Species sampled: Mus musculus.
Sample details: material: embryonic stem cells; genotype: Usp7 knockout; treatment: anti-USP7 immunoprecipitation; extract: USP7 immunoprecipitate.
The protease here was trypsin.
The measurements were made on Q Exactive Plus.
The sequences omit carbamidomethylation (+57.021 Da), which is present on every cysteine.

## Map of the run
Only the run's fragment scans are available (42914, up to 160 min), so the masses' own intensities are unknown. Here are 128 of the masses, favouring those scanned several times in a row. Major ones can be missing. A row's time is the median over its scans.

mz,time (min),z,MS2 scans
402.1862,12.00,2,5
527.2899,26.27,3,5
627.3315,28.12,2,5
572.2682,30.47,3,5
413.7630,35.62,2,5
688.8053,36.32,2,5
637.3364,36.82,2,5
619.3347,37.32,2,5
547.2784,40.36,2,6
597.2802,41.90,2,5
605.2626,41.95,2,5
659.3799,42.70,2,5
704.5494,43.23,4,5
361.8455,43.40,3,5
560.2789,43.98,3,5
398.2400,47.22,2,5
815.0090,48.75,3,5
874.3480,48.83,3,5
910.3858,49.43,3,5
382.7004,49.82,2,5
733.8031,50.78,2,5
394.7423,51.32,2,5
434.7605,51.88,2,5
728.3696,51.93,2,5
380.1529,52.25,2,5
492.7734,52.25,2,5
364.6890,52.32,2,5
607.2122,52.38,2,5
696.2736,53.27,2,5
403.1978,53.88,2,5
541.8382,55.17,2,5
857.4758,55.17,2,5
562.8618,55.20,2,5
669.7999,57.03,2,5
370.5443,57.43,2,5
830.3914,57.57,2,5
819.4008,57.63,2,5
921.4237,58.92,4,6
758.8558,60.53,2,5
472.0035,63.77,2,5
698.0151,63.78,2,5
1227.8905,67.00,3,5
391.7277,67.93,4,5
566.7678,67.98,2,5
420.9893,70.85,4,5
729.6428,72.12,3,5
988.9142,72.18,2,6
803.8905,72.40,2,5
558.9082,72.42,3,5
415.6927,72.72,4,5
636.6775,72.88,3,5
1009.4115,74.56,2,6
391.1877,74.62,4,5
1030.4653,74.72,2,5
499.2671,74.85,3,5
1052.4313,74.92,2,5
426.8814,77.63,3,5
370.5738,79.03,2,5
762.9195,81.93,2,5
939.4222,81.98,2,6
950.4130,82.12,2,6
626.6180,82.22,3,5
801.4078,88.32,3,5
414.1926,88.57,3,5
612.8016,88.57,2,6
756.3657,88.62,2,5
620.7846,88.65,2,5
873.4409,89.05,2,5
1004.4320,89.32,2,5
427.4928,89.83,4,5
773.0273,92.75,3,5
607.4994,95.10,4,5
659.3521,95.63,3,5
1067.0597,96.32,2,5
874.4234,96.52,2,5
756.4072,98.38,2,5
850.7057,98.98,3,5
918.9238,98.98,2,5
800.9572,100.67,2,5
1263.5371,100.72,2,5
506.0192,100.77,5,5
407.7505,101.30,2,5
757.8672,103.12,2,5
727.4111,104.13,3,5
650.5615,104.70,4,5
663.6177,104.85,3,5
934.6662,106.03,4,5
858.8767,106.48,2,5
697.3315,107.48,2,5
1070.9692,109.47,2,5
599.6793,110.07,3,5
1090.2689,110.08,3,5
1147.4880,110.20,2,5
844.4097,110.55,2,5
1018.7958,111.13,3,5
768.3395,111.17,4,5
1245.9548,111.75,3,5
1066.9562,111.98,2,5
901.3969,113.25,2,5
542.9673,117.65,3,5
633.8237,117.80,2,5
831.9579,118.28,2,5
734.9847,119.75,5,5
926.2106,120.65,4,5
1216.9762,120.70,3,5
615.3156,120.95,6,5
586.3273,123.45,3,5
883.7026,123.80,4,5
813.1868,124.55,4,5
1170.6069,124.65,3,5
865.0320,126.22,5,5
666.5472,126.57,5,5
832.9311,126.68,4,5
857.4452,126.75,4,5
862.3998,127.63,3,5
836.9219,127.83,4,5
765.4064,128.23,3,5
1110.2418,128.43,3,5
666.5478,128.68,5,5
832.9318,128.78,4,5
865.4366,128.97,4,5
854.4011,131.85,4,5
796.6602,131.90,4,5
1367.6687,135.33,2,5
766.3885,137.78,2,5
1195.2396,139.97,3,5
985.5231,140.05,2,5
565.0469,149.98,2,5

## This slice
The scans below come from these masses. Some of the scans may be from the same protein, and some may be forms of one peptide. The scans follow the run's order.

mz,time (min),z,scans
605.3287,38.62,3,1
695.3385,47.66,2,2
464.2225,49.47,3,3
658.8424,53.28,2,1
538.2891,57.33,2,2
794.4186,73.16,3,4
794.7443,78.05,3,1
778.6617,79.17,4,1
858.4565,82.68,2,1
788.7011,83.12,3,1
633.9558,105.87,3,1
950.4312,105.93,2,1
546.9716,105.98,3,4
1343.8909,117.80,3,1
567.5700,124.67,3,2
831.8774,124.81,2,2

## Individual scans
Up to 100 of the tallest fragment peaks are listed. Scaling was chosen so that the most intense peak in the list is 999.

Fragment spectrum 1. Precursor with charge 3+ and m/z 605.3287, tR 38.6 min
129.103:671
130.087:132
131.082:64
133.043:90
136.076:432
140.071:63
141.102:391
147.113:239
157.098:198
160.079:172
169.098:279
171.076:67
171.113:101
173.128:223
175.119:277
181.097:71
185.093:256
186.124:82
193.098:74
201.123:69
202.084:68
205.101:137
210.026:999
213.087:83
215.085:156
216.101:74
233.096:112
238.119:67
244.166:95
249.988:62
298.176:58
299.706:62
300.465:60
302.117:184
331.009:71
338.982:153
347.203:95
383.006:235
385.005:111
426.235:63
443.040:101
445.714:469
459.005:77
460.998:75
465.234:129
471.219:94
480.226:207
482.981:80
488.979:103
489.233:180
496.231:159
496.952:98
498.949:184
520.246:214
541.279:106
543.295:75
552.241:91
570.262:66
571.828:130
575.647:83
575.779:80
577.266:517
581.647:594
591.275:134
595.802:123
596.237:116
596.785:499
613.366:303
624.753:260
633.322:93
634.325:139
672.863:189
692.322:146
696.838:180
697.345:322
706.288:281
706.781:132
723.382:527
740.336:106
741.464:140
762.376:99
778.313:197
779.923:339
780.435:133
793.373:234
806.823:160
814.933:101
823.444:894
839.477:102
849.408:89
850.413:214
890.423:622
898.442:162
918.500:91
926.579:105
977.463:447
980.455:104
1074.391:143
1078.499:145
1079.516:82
Best match: APSLTSDSEGKKPAQAVK
Match probability: 99%
Other possibilities: -
From: Protein transport protein Sec16A (Sec16a, E9QAT4)
Labelled peaks: y1-H2O 129.103, y1-NH3 130.087, a2 141.102, y1 147.113, b2 169.098, b3-H2O 238.119, int PSL 298.176, y11++ 571.828, y17+++ 581.647, y6 613.366, y13++ 672.863, y14++ 723.382, y7 741.464, y15++ 779.923, y16-NH3++ 814.933, y16++ 823.444, y9 926.579

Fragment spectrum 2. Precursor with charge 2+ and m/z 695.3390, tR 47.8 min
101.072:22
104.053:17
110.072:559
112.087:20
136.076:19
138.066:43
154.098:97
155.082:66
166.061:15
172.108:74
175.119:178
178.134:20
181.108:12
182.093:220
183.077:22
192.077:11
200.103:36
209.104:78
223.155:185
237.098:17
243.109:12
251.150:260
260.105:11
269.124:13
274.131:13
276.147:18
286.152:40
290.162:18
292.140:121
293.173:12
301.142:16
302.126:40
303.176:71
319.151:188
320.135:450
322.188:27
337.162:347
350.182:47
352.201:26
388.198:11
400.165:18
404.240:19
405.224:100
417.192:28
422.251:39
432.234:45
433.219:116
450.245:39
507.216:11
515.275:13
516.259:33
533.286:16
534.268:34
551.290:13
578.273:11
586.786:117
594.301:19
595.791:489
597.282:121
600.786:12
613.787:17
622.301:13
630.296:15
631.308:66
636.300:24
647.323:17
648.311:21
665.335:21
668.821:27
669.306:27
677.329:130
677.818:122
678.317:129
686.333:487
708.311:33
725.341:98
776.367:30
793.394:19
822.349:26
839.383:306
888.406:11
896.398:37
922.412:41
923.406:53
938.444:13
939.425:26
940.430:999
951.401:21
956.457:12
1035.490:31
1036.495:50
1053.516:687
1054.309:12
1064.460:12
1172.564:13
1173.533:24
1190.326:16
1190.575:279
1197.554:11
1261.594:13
Best match: QAHLTNQYMQR
Match probability: 99%
Other possibilities: -
From: Polyadenylate-binding protein 1 (Pabpc1, P29341)
Labelled peaks: a1 101.072, imm M 104.053, imm H 110.072, imm R-NH3 112.087, imm Y 136.076, a2 172.108, y1 175.119, int AH-CO 181.108, b2-H2O 182.093, b2-NH3 183.077, b2 200.103, int AH 209.104, int HL-CO 223.155, int NQ 243.109, int HL 251.150, int MQ 260.105, b5++ 276.147, y2-NH3 286.152, y2 303.176, b3-H2O 319.151, b3-NH3 320.135, int AHL 322.188, b3 337.162, int HLT 352.201, b7-H2O++ 388.198, y3-NH3 417.192, a4 422.251, b4-H2O 432.234, b4-NH3 433.219, b4 450.245, int TNQY 507.216, b5-H2O 533.286, b5-NH3 534.268, b5 551.290, y9-H2O++ 586.786, y9++ 595.791, y4 597.282, y10-H2O++ 622.301, y10++ 631.308, b6-H2O 647.323, b6-NH3 648.311, b6 665.335, parent-H2O++ 686.333, y5-NH3 708.311, y5 725.341, b7-NH3 776.367, b7 793.394, y6-NH3 822.349, y6 839.383, y7-H2O 922.412, y7-NH3 923.406, b8-H2O 938.444, b8-NH3 939.425, y7 940.430, b8 956.457, y8-NH3 1036.495, y8 1053.516, y9-H2O 1172.564, y9 1190.575, b10-H2O 1197.554

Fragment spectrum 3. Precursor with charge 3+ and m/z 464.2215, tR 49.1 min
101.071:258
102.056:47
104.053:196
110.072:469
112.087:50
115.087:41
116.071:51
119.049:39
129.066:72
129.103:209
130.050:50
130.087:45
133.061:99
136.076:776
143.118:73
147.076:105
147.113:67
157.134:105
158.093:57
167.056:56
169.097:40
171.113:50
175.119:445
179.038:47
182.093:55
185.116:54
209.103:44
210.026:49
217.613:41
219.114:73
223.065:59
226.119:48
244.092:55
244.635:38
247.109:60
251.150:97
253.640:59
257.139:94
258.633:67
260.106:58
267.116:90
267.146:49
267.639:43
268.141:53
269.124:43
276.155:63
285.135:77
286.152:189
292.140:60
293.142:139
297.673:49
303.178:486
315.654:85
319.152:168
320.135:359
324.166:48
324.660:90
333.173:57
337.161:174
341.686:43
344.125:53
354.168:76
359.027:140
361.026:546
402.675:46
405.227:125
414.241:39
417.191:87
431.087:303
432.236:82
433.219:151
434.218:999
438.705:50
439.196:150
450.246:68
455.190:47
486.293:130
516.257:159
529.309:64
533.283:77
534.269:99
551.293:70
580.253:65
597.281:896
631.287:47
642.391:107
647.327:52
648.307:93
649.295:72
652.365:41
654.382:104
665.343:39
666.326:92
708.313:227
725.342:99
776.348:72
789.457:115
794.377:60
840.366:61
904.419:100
Against scan 2, the neutral mass is about 0.98 Da heavier. The peaks in common include that scan's b3, b4, b5, y1, y2, y4 and y5. Moved by the same mass: that scan's b6 to 666.326, b7 to 794.377, y6 to 840.366.
Best match: QAHLTN(deam)QYMQR
Match probability: 98%
Other possibilities: -
From: Polyadenylate-binding protein 1 (Pabpc1, P29341)
Labelled peaks: a1 101.071, imm M 104.053, imm H 110.072, imm R-NH3 112.087, imm Y 136.076, y1-NH3 158.093, y1 175.119, b2-H2O 182.093, int AH 209.103, y3++ 217.613, int N(deam)Q 244.092, int HL 251.150, int MQ 260.106, b5-H2O++ 267.146, b5-NH3++ 267.639, y2-NH3 286.152, y2 303.178, b3-H2O 319.152, b3-NH3 320.135, b6-H2O++ 324.660, b3 337.161, y3-NH3 417.191, b4-H2O 432.236, b4-NH3 433.219, y3 434.218, b4 450.246, b5-H2O 533.283, b5-NH3 534.269, b5 551.293, y4-NH3 580.253, y4 597.281, b6-H2O 648.307, b6-NH3 649.295, b6 666.326, y5-NH3 708.313, y5 725.342, b7 794.377, y6 840.366

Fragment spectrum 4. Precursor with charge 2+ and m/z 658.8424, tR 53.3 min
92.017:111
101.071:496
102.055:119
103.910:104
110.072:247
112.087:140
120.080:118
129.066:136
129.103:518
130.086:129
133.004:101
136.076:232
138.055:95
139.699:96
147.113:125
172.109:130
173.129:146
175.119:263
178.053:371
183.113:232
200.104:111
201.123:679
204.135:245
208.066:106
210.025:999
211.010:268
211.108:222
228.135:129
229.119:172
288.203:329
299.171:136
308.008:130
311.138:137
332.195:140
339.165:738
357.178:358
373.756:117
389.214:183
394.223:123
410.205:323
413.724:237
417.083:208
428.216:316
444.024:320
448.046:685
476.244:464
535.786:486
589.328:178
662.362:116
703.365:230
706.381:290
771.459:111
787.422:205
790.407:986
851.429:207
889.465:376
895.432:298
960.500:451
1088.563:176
Best match: EVQAVSNLSGQGK
Match probability: 99%
Other possibilities: -
From: Protein BANP (Banp, Q8VBU8)
Labelled peaks: imm Q 101.071, a1 102.055, y1-H2O 129.103, y1-NH3 130.086, y1 147.113, int QA-CO 172.109, int QA 200.104, a2 201.123, y2 204.135, b2-H2O 211.108, int VQ 228.135, b2 229.119, int VQA 299.171, y3 332.195, b3-H2O 339.165, b3 357.178, y4 389.214, b4-H2O 410.205, b4 428.216, y5 476.244, y11-H2O++ 535.786, y6 589.328, y7 703.365, y8 790.407, y9 889.465, y10 960.500, y11 1088.563

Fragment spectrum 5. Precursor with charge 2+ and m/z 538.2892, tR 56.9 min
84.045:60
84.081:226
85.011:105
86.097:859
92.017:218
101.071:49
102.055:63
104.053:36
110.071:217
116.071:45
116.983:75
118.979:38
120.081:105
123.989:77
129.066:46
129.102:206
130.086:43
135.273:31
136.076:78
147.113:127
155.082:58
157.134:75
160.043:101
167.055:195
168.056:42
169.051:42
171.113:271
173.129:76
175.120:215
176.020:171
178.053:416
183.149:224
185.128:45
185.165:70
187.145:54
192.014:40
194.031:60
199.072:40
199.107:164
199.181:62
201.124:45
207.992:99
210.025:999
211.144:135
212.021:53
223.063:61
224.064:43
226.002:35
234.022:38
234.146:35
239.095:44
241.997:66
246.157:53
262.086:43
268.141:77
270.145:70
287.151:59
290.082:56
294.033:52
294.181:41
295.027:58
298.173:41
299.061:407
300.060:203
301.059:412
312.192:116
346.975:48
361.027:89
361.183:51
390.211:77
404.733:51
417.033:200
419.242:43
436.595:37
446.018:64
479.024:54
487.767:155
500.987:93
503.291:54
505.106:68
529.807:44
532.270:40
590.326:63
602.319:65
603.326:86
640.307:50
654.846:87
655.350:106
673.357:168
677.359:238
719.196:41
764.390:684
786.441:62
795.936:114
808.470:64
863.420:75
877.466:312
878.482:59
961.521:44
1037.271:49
Best match: TPLSSSLSQR
Match probability: 99%
Other possibilities: -
From: Rac GTPase-activating protein 1 (Racgap1, Q9WVM1)
Labelled peaks: imm Q-NH3 84.045, imm L/I 86.097, imm Q 101.071, a2 171.113, y1 175.120, b2 199.107, y5-NH3++ 287.151, b3-H2O 294.181, int PLS 298.173, b3 312.192, y3 390.211, y9++ 487.767, y4 503.291, y5 590.326, y6 677.359, y7 764.390, y8 877.466

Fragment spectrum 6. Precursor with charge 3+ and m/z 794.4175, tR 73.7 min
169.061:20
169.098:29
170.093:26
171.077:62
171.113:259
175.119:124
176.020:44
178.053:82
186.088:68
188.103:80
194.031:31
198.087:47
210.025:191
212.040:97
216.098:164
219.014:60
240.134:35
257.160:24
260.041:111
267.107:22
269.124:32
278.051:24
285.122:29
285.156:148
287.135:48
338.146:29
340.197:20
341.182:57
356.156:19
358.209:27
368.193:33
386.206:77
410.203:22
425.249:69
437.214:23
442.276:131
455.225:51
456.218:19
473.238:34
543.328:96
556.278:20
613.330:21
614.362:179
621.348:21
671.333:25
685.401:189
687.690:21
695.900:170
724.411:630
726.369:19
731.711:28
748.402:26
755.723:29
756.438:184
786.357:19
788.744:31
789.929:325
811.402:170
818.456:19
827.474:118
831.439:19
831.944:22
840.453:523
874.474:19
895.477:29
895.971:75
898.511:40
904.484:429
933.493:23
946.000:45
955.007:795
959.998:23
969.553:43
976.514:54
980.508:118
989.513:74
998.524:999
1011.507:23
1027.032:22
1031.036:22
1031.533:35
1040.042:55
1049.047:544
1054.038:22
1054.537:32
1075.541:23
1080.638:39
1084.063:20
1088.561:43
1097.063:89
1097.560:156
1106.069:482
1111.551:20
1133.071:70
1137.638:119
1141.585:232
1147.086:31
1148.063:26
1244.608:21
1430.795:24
Best match: VANTSTQTMGPRPAAAAAAATPAVR
Match probability: 99%
Other possibilities: -
From: Polyadenylate-binding protein 1 (Pabpc1, P29341)
Labelled peaks: int PA 169.098, b2 171.113, y1 175.119, int AN 186.088, int NT-CO 188.103, int NT-H2O 198.087, int NT 216.098, int PAA 240.134, a3 257.160, int ANT-H2O 269.124, b3 285.156, int ANT 287.135, int AATP 341.182, a4 358.209, b4-H2O 368.193, b4 386.206, y4-NH3 425.249, y4 442.276, b5-H2O 455.225, b5 473.238, y5 543.328, b6-H2O 556.278, y6 614.362, b13++ 671.333, y7 685.401, y15++ 695.900, y16++ 724.411, y8 756.438, b8-NH3 786.357, parent-NH3+++ 788.744, y17++ 789.929, y9 827.474, y18-NH3++ 831.944, y18++ 840.453, y19-H2O++ 895.477, y19-NH3++ 895.971, y10 898.511, y19++ 904.484, y20-H2O++ 946.000, y20++ 955.007, y11 969.553, y21-H2O++ 989.513, y21++ 998.524, y22-H2O++ 1040.042, y22++ 1049.047, b23++ 1054.537, y23-H2O++ 1097.063, y23-NH3++ 1097.560, y23++ 1106.069, y24-NH3++ 1133.071, y13 1137.638, y24++ 1141.585, b12 1244.608, y16-NH3 1430.795

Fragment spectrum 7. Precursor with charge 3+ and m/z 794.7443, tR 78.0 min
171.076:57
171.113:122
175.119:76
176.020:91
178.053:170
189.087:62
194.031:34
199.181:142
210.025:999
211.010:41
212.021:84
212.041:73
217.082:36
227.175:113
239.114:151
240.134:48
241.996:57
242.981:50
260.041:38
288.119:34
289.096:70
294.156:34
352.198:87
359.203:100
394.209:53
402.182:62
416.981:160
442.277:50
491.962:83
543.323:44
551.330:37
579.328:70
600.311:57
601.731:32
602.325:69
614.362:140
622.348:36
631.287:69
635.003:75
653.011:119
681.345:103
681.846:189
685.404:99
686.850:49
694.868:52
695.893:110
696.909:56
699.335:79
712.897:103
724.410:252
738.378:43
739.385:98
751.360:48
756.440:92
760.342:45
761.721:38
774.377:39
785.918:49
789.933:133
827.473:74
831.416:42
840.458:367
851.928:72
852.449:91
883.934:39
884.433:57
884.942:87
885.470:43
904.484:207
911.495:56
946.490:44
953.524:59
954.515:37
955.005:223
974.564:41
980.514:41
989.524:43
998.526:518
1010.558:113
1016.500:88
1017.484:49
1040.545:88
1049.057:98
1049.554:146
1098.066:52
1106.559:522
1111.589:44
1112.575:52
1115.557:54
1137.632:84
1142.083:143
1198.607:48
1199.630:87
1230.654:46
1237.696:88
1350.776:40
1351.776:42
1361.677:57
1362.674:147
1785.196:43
Relative to scan 6, this peptide measures about 0.98 Da heavier. Recurring here: scan 6's y15++, y16++, y17++, y18++, y19++, y20++, y21++ and y22++. Shifted by that mass, divided by the ion's charge: scan 6's y23++ to 1106.559, y24++ to 1142.083.
Best match: VAN(deam)TSTQTMGPRPAAAAAAATPAVR
Match probability: 95%
Other possibilities: -
From: Polyadenylate-binding protein 1 (Pabpc1, P29341)
Labelled peaks: b2 171.113, y1 175.119, int PAA 240.134, int AN(deam)T 288.119, y4 442.277, y5 543.323, y6 614.362, y7 685.404, y15++ 695.893, y16++ 724.410, y8 756.440, y24+++ 761.721, y17++ 789.933, y9 827.473, y18++ 840.458, b19++ 884.942, y19++ 904.484, y20-NH3++ 946.490, y20++ 955.005, y21-H2O++ 989.524, y21++ 998.526, y22-NH3++ 1040.545, y22++ 1049.057, y22++ isotope 1049.554, y23-NH3++ 1098.066, y23++ 1106.559, y13 1137.632, y24++ 1142.083

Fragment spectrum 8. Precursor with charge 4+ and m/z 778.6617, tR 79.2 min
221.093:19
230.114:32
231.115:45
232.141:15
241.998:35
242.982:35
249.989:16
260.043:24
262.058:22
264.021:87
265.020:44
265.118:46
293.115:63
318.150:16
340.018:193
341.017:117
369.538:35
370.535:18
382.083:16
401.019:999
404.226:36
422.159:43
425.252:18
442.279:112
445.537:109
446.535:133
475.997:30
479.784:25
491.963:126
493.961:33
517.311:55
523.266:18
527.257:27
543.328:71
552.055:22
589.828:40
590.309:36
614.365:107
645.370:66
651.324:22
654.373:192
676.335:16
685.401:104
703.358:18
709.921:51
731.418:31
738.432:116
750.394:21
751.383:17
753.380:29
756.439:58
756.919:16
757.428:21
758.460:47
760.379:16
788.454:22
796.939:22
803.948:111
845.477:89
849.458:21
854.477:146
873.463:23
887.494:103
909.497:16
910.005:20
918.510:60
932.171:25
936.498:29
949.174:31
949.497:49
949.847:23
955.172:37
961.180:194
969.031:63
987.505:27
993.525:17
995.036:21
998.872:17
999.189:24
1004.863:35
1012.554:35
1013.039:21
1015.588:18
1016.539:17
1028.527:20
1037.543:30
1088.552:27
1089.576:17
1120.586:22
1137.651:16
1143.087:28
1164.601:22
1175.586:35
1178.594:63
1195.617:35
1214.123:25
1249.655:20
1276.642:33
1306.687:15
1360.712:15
Against scan 6, the neutral mass is about 730.39 Da heavier. Recurring here: scan 6's y4, y5, y6, y7, y8 and y13.
Best match: VMSTQRVANTSTQTMGPR(me2)PAAAAAAATPAVR
Match probability: 85%
Other possibilities: -
From: Polyadenylate-binding protein 1 (Pabpc1, P29341)
Labelled peaks: b2 231.115, b3 318.150, y4-NH3 425.252, y4 442.279, y5 543.328, y6 614.365, y7 685.401, b6 703.358, y15++ 709.921, y16++ 738.432, b14++ 753.380, y8 756.439, y17++ 803.948, y18-H2O++ 845.477, y18++ 854.477, b8 873.463, y19-H2O++ 909.497, y19-NH3++ 910.005, y19++ 918.510, y28+++ 932.171, y29+++ 961.180, y20++ 969.031, b9 987.505, y30+++ 1004.863, y21++ 1012.554, b10 1088.552, y13 1137.651, b22++ 1143.087, b11 1175.586, b23++ 1178.594, b24++ 1214.123, b25++ 1249.655, b12 1276.642

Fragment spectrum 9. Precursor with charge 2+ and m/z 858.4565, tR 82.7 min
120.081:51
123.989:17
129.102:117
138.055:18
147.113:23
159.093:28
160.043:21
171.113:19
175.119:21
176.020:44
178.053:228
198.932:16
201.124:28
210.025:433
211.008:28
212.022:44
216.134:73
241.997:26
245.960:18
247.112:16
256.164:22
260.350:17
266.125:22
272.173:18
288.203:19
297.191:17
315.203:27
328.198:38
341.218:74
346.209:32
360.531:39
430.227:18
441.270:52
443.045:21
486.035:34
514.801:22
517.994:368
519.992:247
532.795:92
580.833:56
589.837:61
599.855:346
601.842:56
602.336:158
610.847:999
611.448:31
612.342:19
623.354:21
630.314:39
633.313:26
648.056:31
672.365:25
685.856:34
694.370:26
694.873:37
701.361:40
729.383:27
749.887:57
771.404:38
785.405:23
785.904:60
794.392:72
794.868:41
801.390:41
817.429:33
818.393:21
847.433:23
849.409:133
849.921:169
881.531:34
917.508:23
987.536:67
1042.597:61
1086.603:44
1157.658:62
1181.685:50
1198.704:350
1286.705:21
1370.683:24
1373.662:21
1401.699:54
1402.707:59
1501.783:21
Best match: unknown

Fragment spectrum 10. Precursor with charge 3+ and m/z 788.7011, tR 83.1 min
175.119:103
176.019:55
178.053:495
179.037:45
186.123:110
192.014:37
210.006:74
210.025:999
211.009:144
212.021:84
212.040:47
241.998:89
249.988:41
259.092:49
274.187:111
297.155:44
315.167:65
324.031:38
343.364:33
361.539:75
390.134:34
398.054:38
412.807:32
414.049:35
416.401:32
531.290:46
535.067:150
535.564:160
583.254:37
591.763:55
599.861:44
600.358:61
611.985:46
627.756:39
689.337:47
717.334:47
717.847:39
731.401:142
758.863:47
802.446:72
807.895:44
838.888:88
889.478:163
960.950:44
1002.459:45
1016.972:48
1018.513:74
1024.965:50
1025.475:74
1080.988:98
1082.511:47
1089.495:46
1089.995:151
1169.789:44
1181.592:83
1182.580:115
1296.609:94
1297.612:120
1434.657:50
Best match: GKEEMLNQHDYESASLQEVR picked at isotope +1
Match probability: 50%
Other possibilities: GKEEMLN(deam)QHDYESASLQEVR - 35%; GKEEMLNQ(deam)HDYESASLQEVR - 5%
From: Alpha-actinin-3 (Actn3, O88990)
Labelled peaks for the leading candidate: y1 175.119, b2 186.123, y2 274.187, b3-H2O 297.155, b3 315.167, int EEM 390.134, y4 531.290, b10-NH3++ 583.254, b10++ 591.763, y12++ 717.334, y6 731.401, y7 802.446, y8 889.478, y9 1018.513, y17++ 1024.965, y17++ isotope 1025.475, y18-NH3++ 1080.988, y18++ 1089.495, y18++ isotope 1089.995, y10 1181.592, y11 1296.609, y11 isotope 1297.612

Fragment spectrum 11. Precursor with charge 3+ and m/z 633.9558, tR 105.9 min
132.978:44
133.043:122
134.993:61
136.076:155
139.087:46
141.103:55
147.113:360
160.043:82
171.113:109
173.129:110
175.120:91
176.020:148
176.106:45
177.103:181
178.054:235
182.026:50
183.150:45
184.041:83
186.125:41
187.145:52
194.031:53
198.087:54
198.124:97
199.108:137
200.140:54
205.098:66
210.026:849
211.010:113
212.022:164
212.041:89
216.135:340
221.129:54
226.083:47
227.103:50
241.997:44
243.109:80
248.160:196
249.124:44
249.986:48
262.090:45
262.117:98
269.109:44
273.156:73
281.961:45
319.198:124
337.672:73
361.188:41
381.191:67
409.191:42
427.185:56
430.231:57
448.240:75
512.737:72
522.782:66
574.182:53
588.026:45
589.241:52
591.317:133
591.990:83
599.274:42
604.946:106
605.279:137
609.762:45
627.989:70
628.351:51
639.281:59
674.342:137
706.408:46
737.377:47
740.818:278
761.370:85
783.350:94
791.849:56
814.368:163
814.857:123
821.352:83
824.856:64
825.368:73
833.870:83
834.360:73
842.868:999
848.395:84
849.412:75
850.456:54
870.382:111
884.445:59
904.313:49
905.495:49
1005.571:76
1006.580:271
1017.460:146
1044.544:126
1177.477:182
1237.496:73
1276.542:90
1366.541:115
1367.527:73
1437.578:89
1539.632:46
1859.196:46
Best match: none found

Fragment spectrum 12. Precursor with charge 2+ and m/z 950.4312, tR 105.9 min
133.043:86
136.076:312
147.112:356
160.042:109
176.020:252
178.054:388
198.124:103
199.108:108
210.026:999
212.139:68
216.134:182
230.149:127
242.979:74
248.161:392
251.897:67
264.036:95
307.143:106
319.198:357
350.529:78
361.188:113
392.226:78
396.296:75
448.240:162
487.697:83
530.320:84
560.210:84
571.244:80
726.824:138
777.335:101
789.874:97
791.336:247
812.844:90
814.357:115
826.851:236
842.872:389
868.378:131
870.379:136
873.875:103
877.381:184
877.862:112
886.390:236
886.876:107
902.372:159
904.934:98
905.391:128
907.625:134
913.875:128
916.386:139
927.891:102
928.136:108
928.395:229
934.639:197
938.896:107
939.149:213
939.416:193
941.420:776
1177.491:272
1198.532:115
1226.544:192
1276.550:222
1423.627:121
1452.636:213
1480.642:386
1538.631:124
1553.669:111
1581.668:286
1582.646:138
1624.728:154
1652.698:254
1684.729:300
Best match: SKGFGFVCFSSPEEATK plus a sodium ion in place of a proton (+21.982 Da), site not determined
Match probability: 90%
Other possibilities: -
From: Polyadenylate-binding protein 1 (Pabpc1, P29341) (or a close relative)
Labelled peaks: imm C(cam) 133.043, y1 147.112, b2-H2O 198.124, b2-NH3 199.108, b2 216.134, y2-H2O 230.149, y2 248.161, y3 319.198, y4 448.240, b13++ 726.824, b14++ 791.336, y14++ 814.357, b15++ 826.851, y15++ 842.872, b16-H2O++ 868.378, y8 870.379, b16++ 877.381, parent-H2O++ 941.420, y10 1177.491, y11 1276.550, y12 1423.627, b13 1452.636, y13 1480.642, a14 1553.669, b14 1581.668, b15 1652.698, y15 1684.729

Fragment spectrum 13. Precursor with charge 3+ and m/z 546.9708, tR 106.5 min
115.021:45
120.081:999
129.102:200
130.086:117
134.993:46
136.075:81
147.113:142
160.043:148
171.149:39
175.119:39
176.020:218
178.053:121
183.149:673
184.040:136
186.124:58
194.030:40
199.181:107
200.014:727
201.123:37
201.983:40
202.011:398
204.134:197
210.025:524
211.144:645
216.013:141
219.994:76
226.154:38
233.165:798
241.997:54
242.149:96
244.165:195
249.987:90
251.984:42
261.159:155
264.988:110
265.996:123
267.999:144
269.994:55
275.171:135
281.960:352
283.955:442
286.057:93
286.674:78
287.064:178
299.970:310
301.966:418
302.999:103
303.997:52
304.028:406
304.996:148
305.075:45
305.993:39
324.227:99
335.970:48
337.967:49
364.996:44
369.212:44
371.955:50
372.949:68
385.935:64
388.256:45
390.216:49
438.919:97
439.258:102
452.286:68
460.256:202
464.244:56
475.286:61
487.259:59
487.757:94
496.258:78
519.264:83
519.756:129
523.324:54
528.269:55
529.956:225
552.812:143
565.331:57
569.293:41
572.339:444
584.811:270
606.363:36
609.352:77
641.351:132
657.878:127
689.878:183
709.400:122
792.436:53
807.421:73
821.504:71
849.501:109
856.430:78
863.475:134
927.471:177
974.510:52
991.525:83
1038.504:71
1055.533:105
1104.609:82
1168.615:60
Best match: LFPLIQAM(ox)HPSLAGK
Match probability: 99%
Other possibilities: -
From: Polyadenylate-binding protein 1 (Pabpc1, P29341)
Labelled peaks: imm F 120.081, y1-H2O 129.102, y1-NH3 130.086, y1 147.113, y2-H2O 186.124, y2 204.134, a2 233.165, int LAG 242.149, b2 261.159, y3 275.171, y6++ 286.674, int PLI 324.227, int PSLA 369.212, y4 388.256, int PLIQ 452.286, y13+++ 460.256, y9++ 464.244, y5 475.286, y10-H2O++ 519.264, y10-NH3++ 519.756, int PLIQA 523.324, y10++ 528.269, y11-CH4SO++ 552.812, y6 572.339, y11++ 584.811, y12-CH4SO++ 609.352, y12++ 641.351, y13-CH4SO++ 657.878, y13++ 689.878, y7 709.400, y8-CH4SO 792.436, y8 856.430, y9-CH4SO 863.475, y9 927.471, y10-CH4SO 991.525, y10-NH3 1038.504, y10 1055.533, y11-CH4SO 1104.609, y11 1168.615

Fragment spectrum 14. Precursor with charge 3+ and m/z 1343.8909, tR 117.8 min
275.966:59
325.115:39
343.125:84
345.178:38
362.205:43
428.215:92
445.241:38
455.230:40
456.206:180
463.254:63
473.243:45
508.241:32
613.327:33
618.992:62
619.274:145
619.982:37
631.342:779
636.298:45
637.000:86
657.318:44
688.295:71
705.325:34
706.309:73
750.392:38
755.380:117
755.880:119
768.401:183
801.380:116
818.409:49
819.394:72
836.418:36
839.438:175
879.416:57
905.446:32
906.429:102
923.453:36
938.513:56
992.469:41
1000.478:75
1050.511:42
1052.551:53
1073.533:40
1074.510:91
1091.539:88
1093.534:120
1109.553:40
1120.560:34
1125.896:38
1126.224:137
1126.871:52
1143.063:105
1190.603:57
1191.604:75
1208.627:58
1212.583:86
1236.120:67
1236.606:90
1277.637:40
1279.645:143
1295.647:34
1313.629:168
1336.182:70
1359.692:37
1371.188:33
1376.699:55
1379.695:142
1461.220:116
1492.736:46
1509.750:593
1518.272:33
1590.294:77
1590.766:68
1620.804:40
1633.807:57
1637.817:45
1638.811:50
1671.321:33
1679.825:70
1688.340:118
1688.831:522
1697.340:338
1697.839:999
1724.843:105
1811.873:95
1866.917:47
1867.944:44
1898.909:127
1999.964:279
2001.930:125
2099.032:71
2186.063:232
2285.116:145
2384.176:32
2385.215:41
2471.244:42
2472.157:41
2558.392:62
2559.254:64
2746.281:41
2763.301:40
Best match: no peptide assigned

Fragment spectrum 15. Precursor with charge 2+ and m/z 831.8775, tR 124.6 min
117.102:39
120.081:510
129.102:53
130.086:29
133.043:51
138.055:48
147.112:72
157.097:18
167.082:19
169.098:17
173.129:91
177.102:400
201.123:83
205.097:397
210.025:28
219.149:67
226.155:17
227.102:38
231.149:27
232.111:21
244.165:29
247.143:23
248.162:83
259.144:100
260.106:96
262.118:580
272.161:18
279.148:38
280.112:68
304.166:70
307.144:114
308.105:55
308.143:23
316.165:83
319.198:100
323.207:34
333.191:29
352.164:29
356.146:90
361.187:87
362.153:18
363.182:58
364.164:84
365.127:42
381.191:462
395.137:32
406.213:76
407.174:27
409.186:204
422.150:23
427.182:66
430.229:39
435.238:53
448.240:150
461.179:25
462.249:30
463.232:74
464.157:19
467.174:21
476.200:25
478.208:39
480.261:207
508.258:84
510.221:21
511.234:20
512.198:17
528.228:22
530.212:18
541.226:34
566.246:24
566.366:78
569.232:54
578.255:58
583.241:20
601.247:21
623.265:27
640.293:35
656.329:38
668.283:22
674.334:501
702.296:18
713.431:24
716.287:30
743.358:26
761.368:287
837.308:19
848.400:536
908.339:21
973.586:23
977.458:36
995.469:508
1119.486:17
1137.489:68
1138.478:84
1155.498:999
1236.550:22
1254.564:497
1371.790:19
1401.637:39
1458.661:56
Relative to scan 12, this peptide measures about 237.11 Da lighter. The peaks in common include that scan's y1, y2, y3 and y4.
Best match: GFGFVCFSSPEEATK
Match probability: 99%
Other possibilities: -
From: Polyadenylate-binding protein 1 (Pabpc1, P29341) (or a close relative)
Labelled peaks: imm F 120.081, y1-H2O 129.102, y1-NH3 130.086, imm C(cam) 133.043, y1 147.112, a2 177.102, b2 205.097, int FV-CO 219.149, int PE 227.102, int VC-CO 232.111, int FV 247.143, y2 248.162, int VC 260.106, b3 262.118, int CF-CO 280.112, int GFV 304.166, int CF 308.105, y3 319.198, int FGF 352.164, int PEE 356.146, y7++ 381.191, int CFS 395.137, int FVC 407.174, b4 409.186, int PEEA 427.182, y4-H2O 430.229, y4 448.240, a5 480.261, b5 508.258, int PEEAT 528.228, y10++ 578.255, a6 640.293, y6-H2O 656.329, b6 668.283, y6 674.334, y7-H2O 743.358, y7 761.368, y8 848.400, y9-H2O 977.458, y9 995.469, y10-H2O 1137.489, y10-NH3 1138.478, y10 1155.498, y11-H2O 1236.550, y11 1254.564, y12 1401.637, y13 1458.661

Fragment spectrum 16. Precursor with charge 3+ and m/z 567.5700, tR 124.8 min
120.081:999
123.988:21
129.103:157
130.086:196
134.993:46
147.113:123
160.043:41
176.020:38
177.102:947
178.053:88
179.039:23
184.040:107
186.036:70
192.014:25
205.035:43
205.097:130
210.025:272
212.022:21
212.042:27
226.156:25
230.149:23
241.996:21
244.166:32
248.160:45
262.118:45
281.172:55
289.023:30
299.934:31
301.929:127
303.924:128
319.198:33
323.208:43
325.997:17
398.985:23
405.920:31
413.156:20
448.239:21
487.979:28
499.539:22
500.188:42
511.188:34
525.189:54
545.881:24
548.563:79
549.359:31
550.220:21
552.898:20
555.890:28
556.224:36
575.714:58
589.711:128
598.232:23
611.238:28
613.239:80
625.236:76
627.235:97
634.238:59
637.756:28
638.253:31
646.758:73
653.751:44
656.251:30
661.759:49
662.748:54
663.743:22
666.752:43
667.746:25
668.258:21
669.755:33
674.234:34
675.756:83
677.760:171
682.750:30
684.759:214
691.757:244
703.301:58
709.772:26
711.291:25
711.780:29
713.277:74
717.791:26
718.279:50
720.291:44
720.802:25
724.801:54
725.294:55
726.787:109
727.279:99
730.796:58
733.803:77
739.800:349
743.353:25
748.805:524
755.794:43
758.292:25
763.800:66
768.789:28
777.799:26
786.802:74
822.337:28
Compared with scan 15, this peptide measures about 37.95 Da heavier. The peaks in common include scan 15's b2, b3, y1, y2, y3 and y4.
Best match: GFGFVCFSSPEEATK + a calcium ion in place of two protons (+37.947 Da) (site open)
Match probability: 90%
Other possibilities: -
From: Polyadenylate-binding protein 1 (Pabpc1, P29341) (or a close relative)
Labelled peaks: imm F 120.081, y1-H2O 129.103, y1-NH3 130.086, y1 147.113, a2 177.102, b2 205.097, y2-H2O 230.149, y2 248.160, b3 262.118, y3 319.198, y4 448.239, y13+++ 499.539, y14+++ 548.563, y11-H2O++ 637.756, y11-NH3++ 638.253, y11++ 646.758, y12-H2O++ 711.291, y12-NH3++ 711.780, y12++ 720.291, y13-H2O++ 739.800, y13++ 748.805, y14++ 822.337

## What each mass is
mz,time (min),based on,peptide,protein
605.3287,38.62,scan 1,APSLTSDSEGKKPAQAVK,Sec16a
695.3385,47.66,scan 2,QAHLTNQYMQR,Pabpc1
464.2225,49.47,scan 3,QAHLTN(deam)QYMQR,Pabpc1
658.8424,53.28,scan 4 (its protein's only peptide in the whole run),EVQAVSNLSGQGK,Banp (rests on one peptide)
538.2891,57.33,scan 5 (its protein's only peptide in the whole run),TPLSSSLSQR,Racgap1 (rests on one peptide)
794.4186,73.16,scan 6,VANTSTQTMGPRPAAAAAAATPAVR,Pabpc1
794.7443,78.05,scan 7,VAN(deam)TSTQTMGPRPAAAAAAATPAVR,Pabpc1
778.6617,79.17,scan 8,VMSTQRVANTSTQTMGPR(me2)PAAAAAAATPAVR,Pabpc1
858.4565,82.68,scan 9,no label,-
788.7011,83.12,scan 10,GKEEMLNQHDYESASLQEVR picked at isotope +1 (modification uncertain),Actn3
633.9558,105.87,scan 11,no label,-
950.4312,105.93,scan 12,SKGFGFVCFSSPEEATK with a sodium ion in place of a proton (+21.982 Da); the site is not settled,Pabpc1 (or a close relative)
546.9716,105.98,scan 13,LFPLIQAM(ox)HPSLAGK,Pabpc1
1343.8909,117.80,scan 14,no label,-
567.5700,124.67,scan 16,"GFGFVCFSSPEEATK plus a calcium ion in place of two protons (+37.947 Da), site not determined",Pabpc1 (or a close relative)
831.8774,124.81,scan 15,GFGFVCFSSPEEATK,Pabpc1 (or a close relative)

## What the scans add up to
- Scans 2, 3, 6, 7, 8, 12, 13, 15 and 16: 6 peptides of Polyadenylate-binding protein 1 (Pabpc1, P29341). These scans cover residues 332-348, 375-385, 476-506 and 566-580 of its 636 residues. 2 of the peptides could also come from a close relative.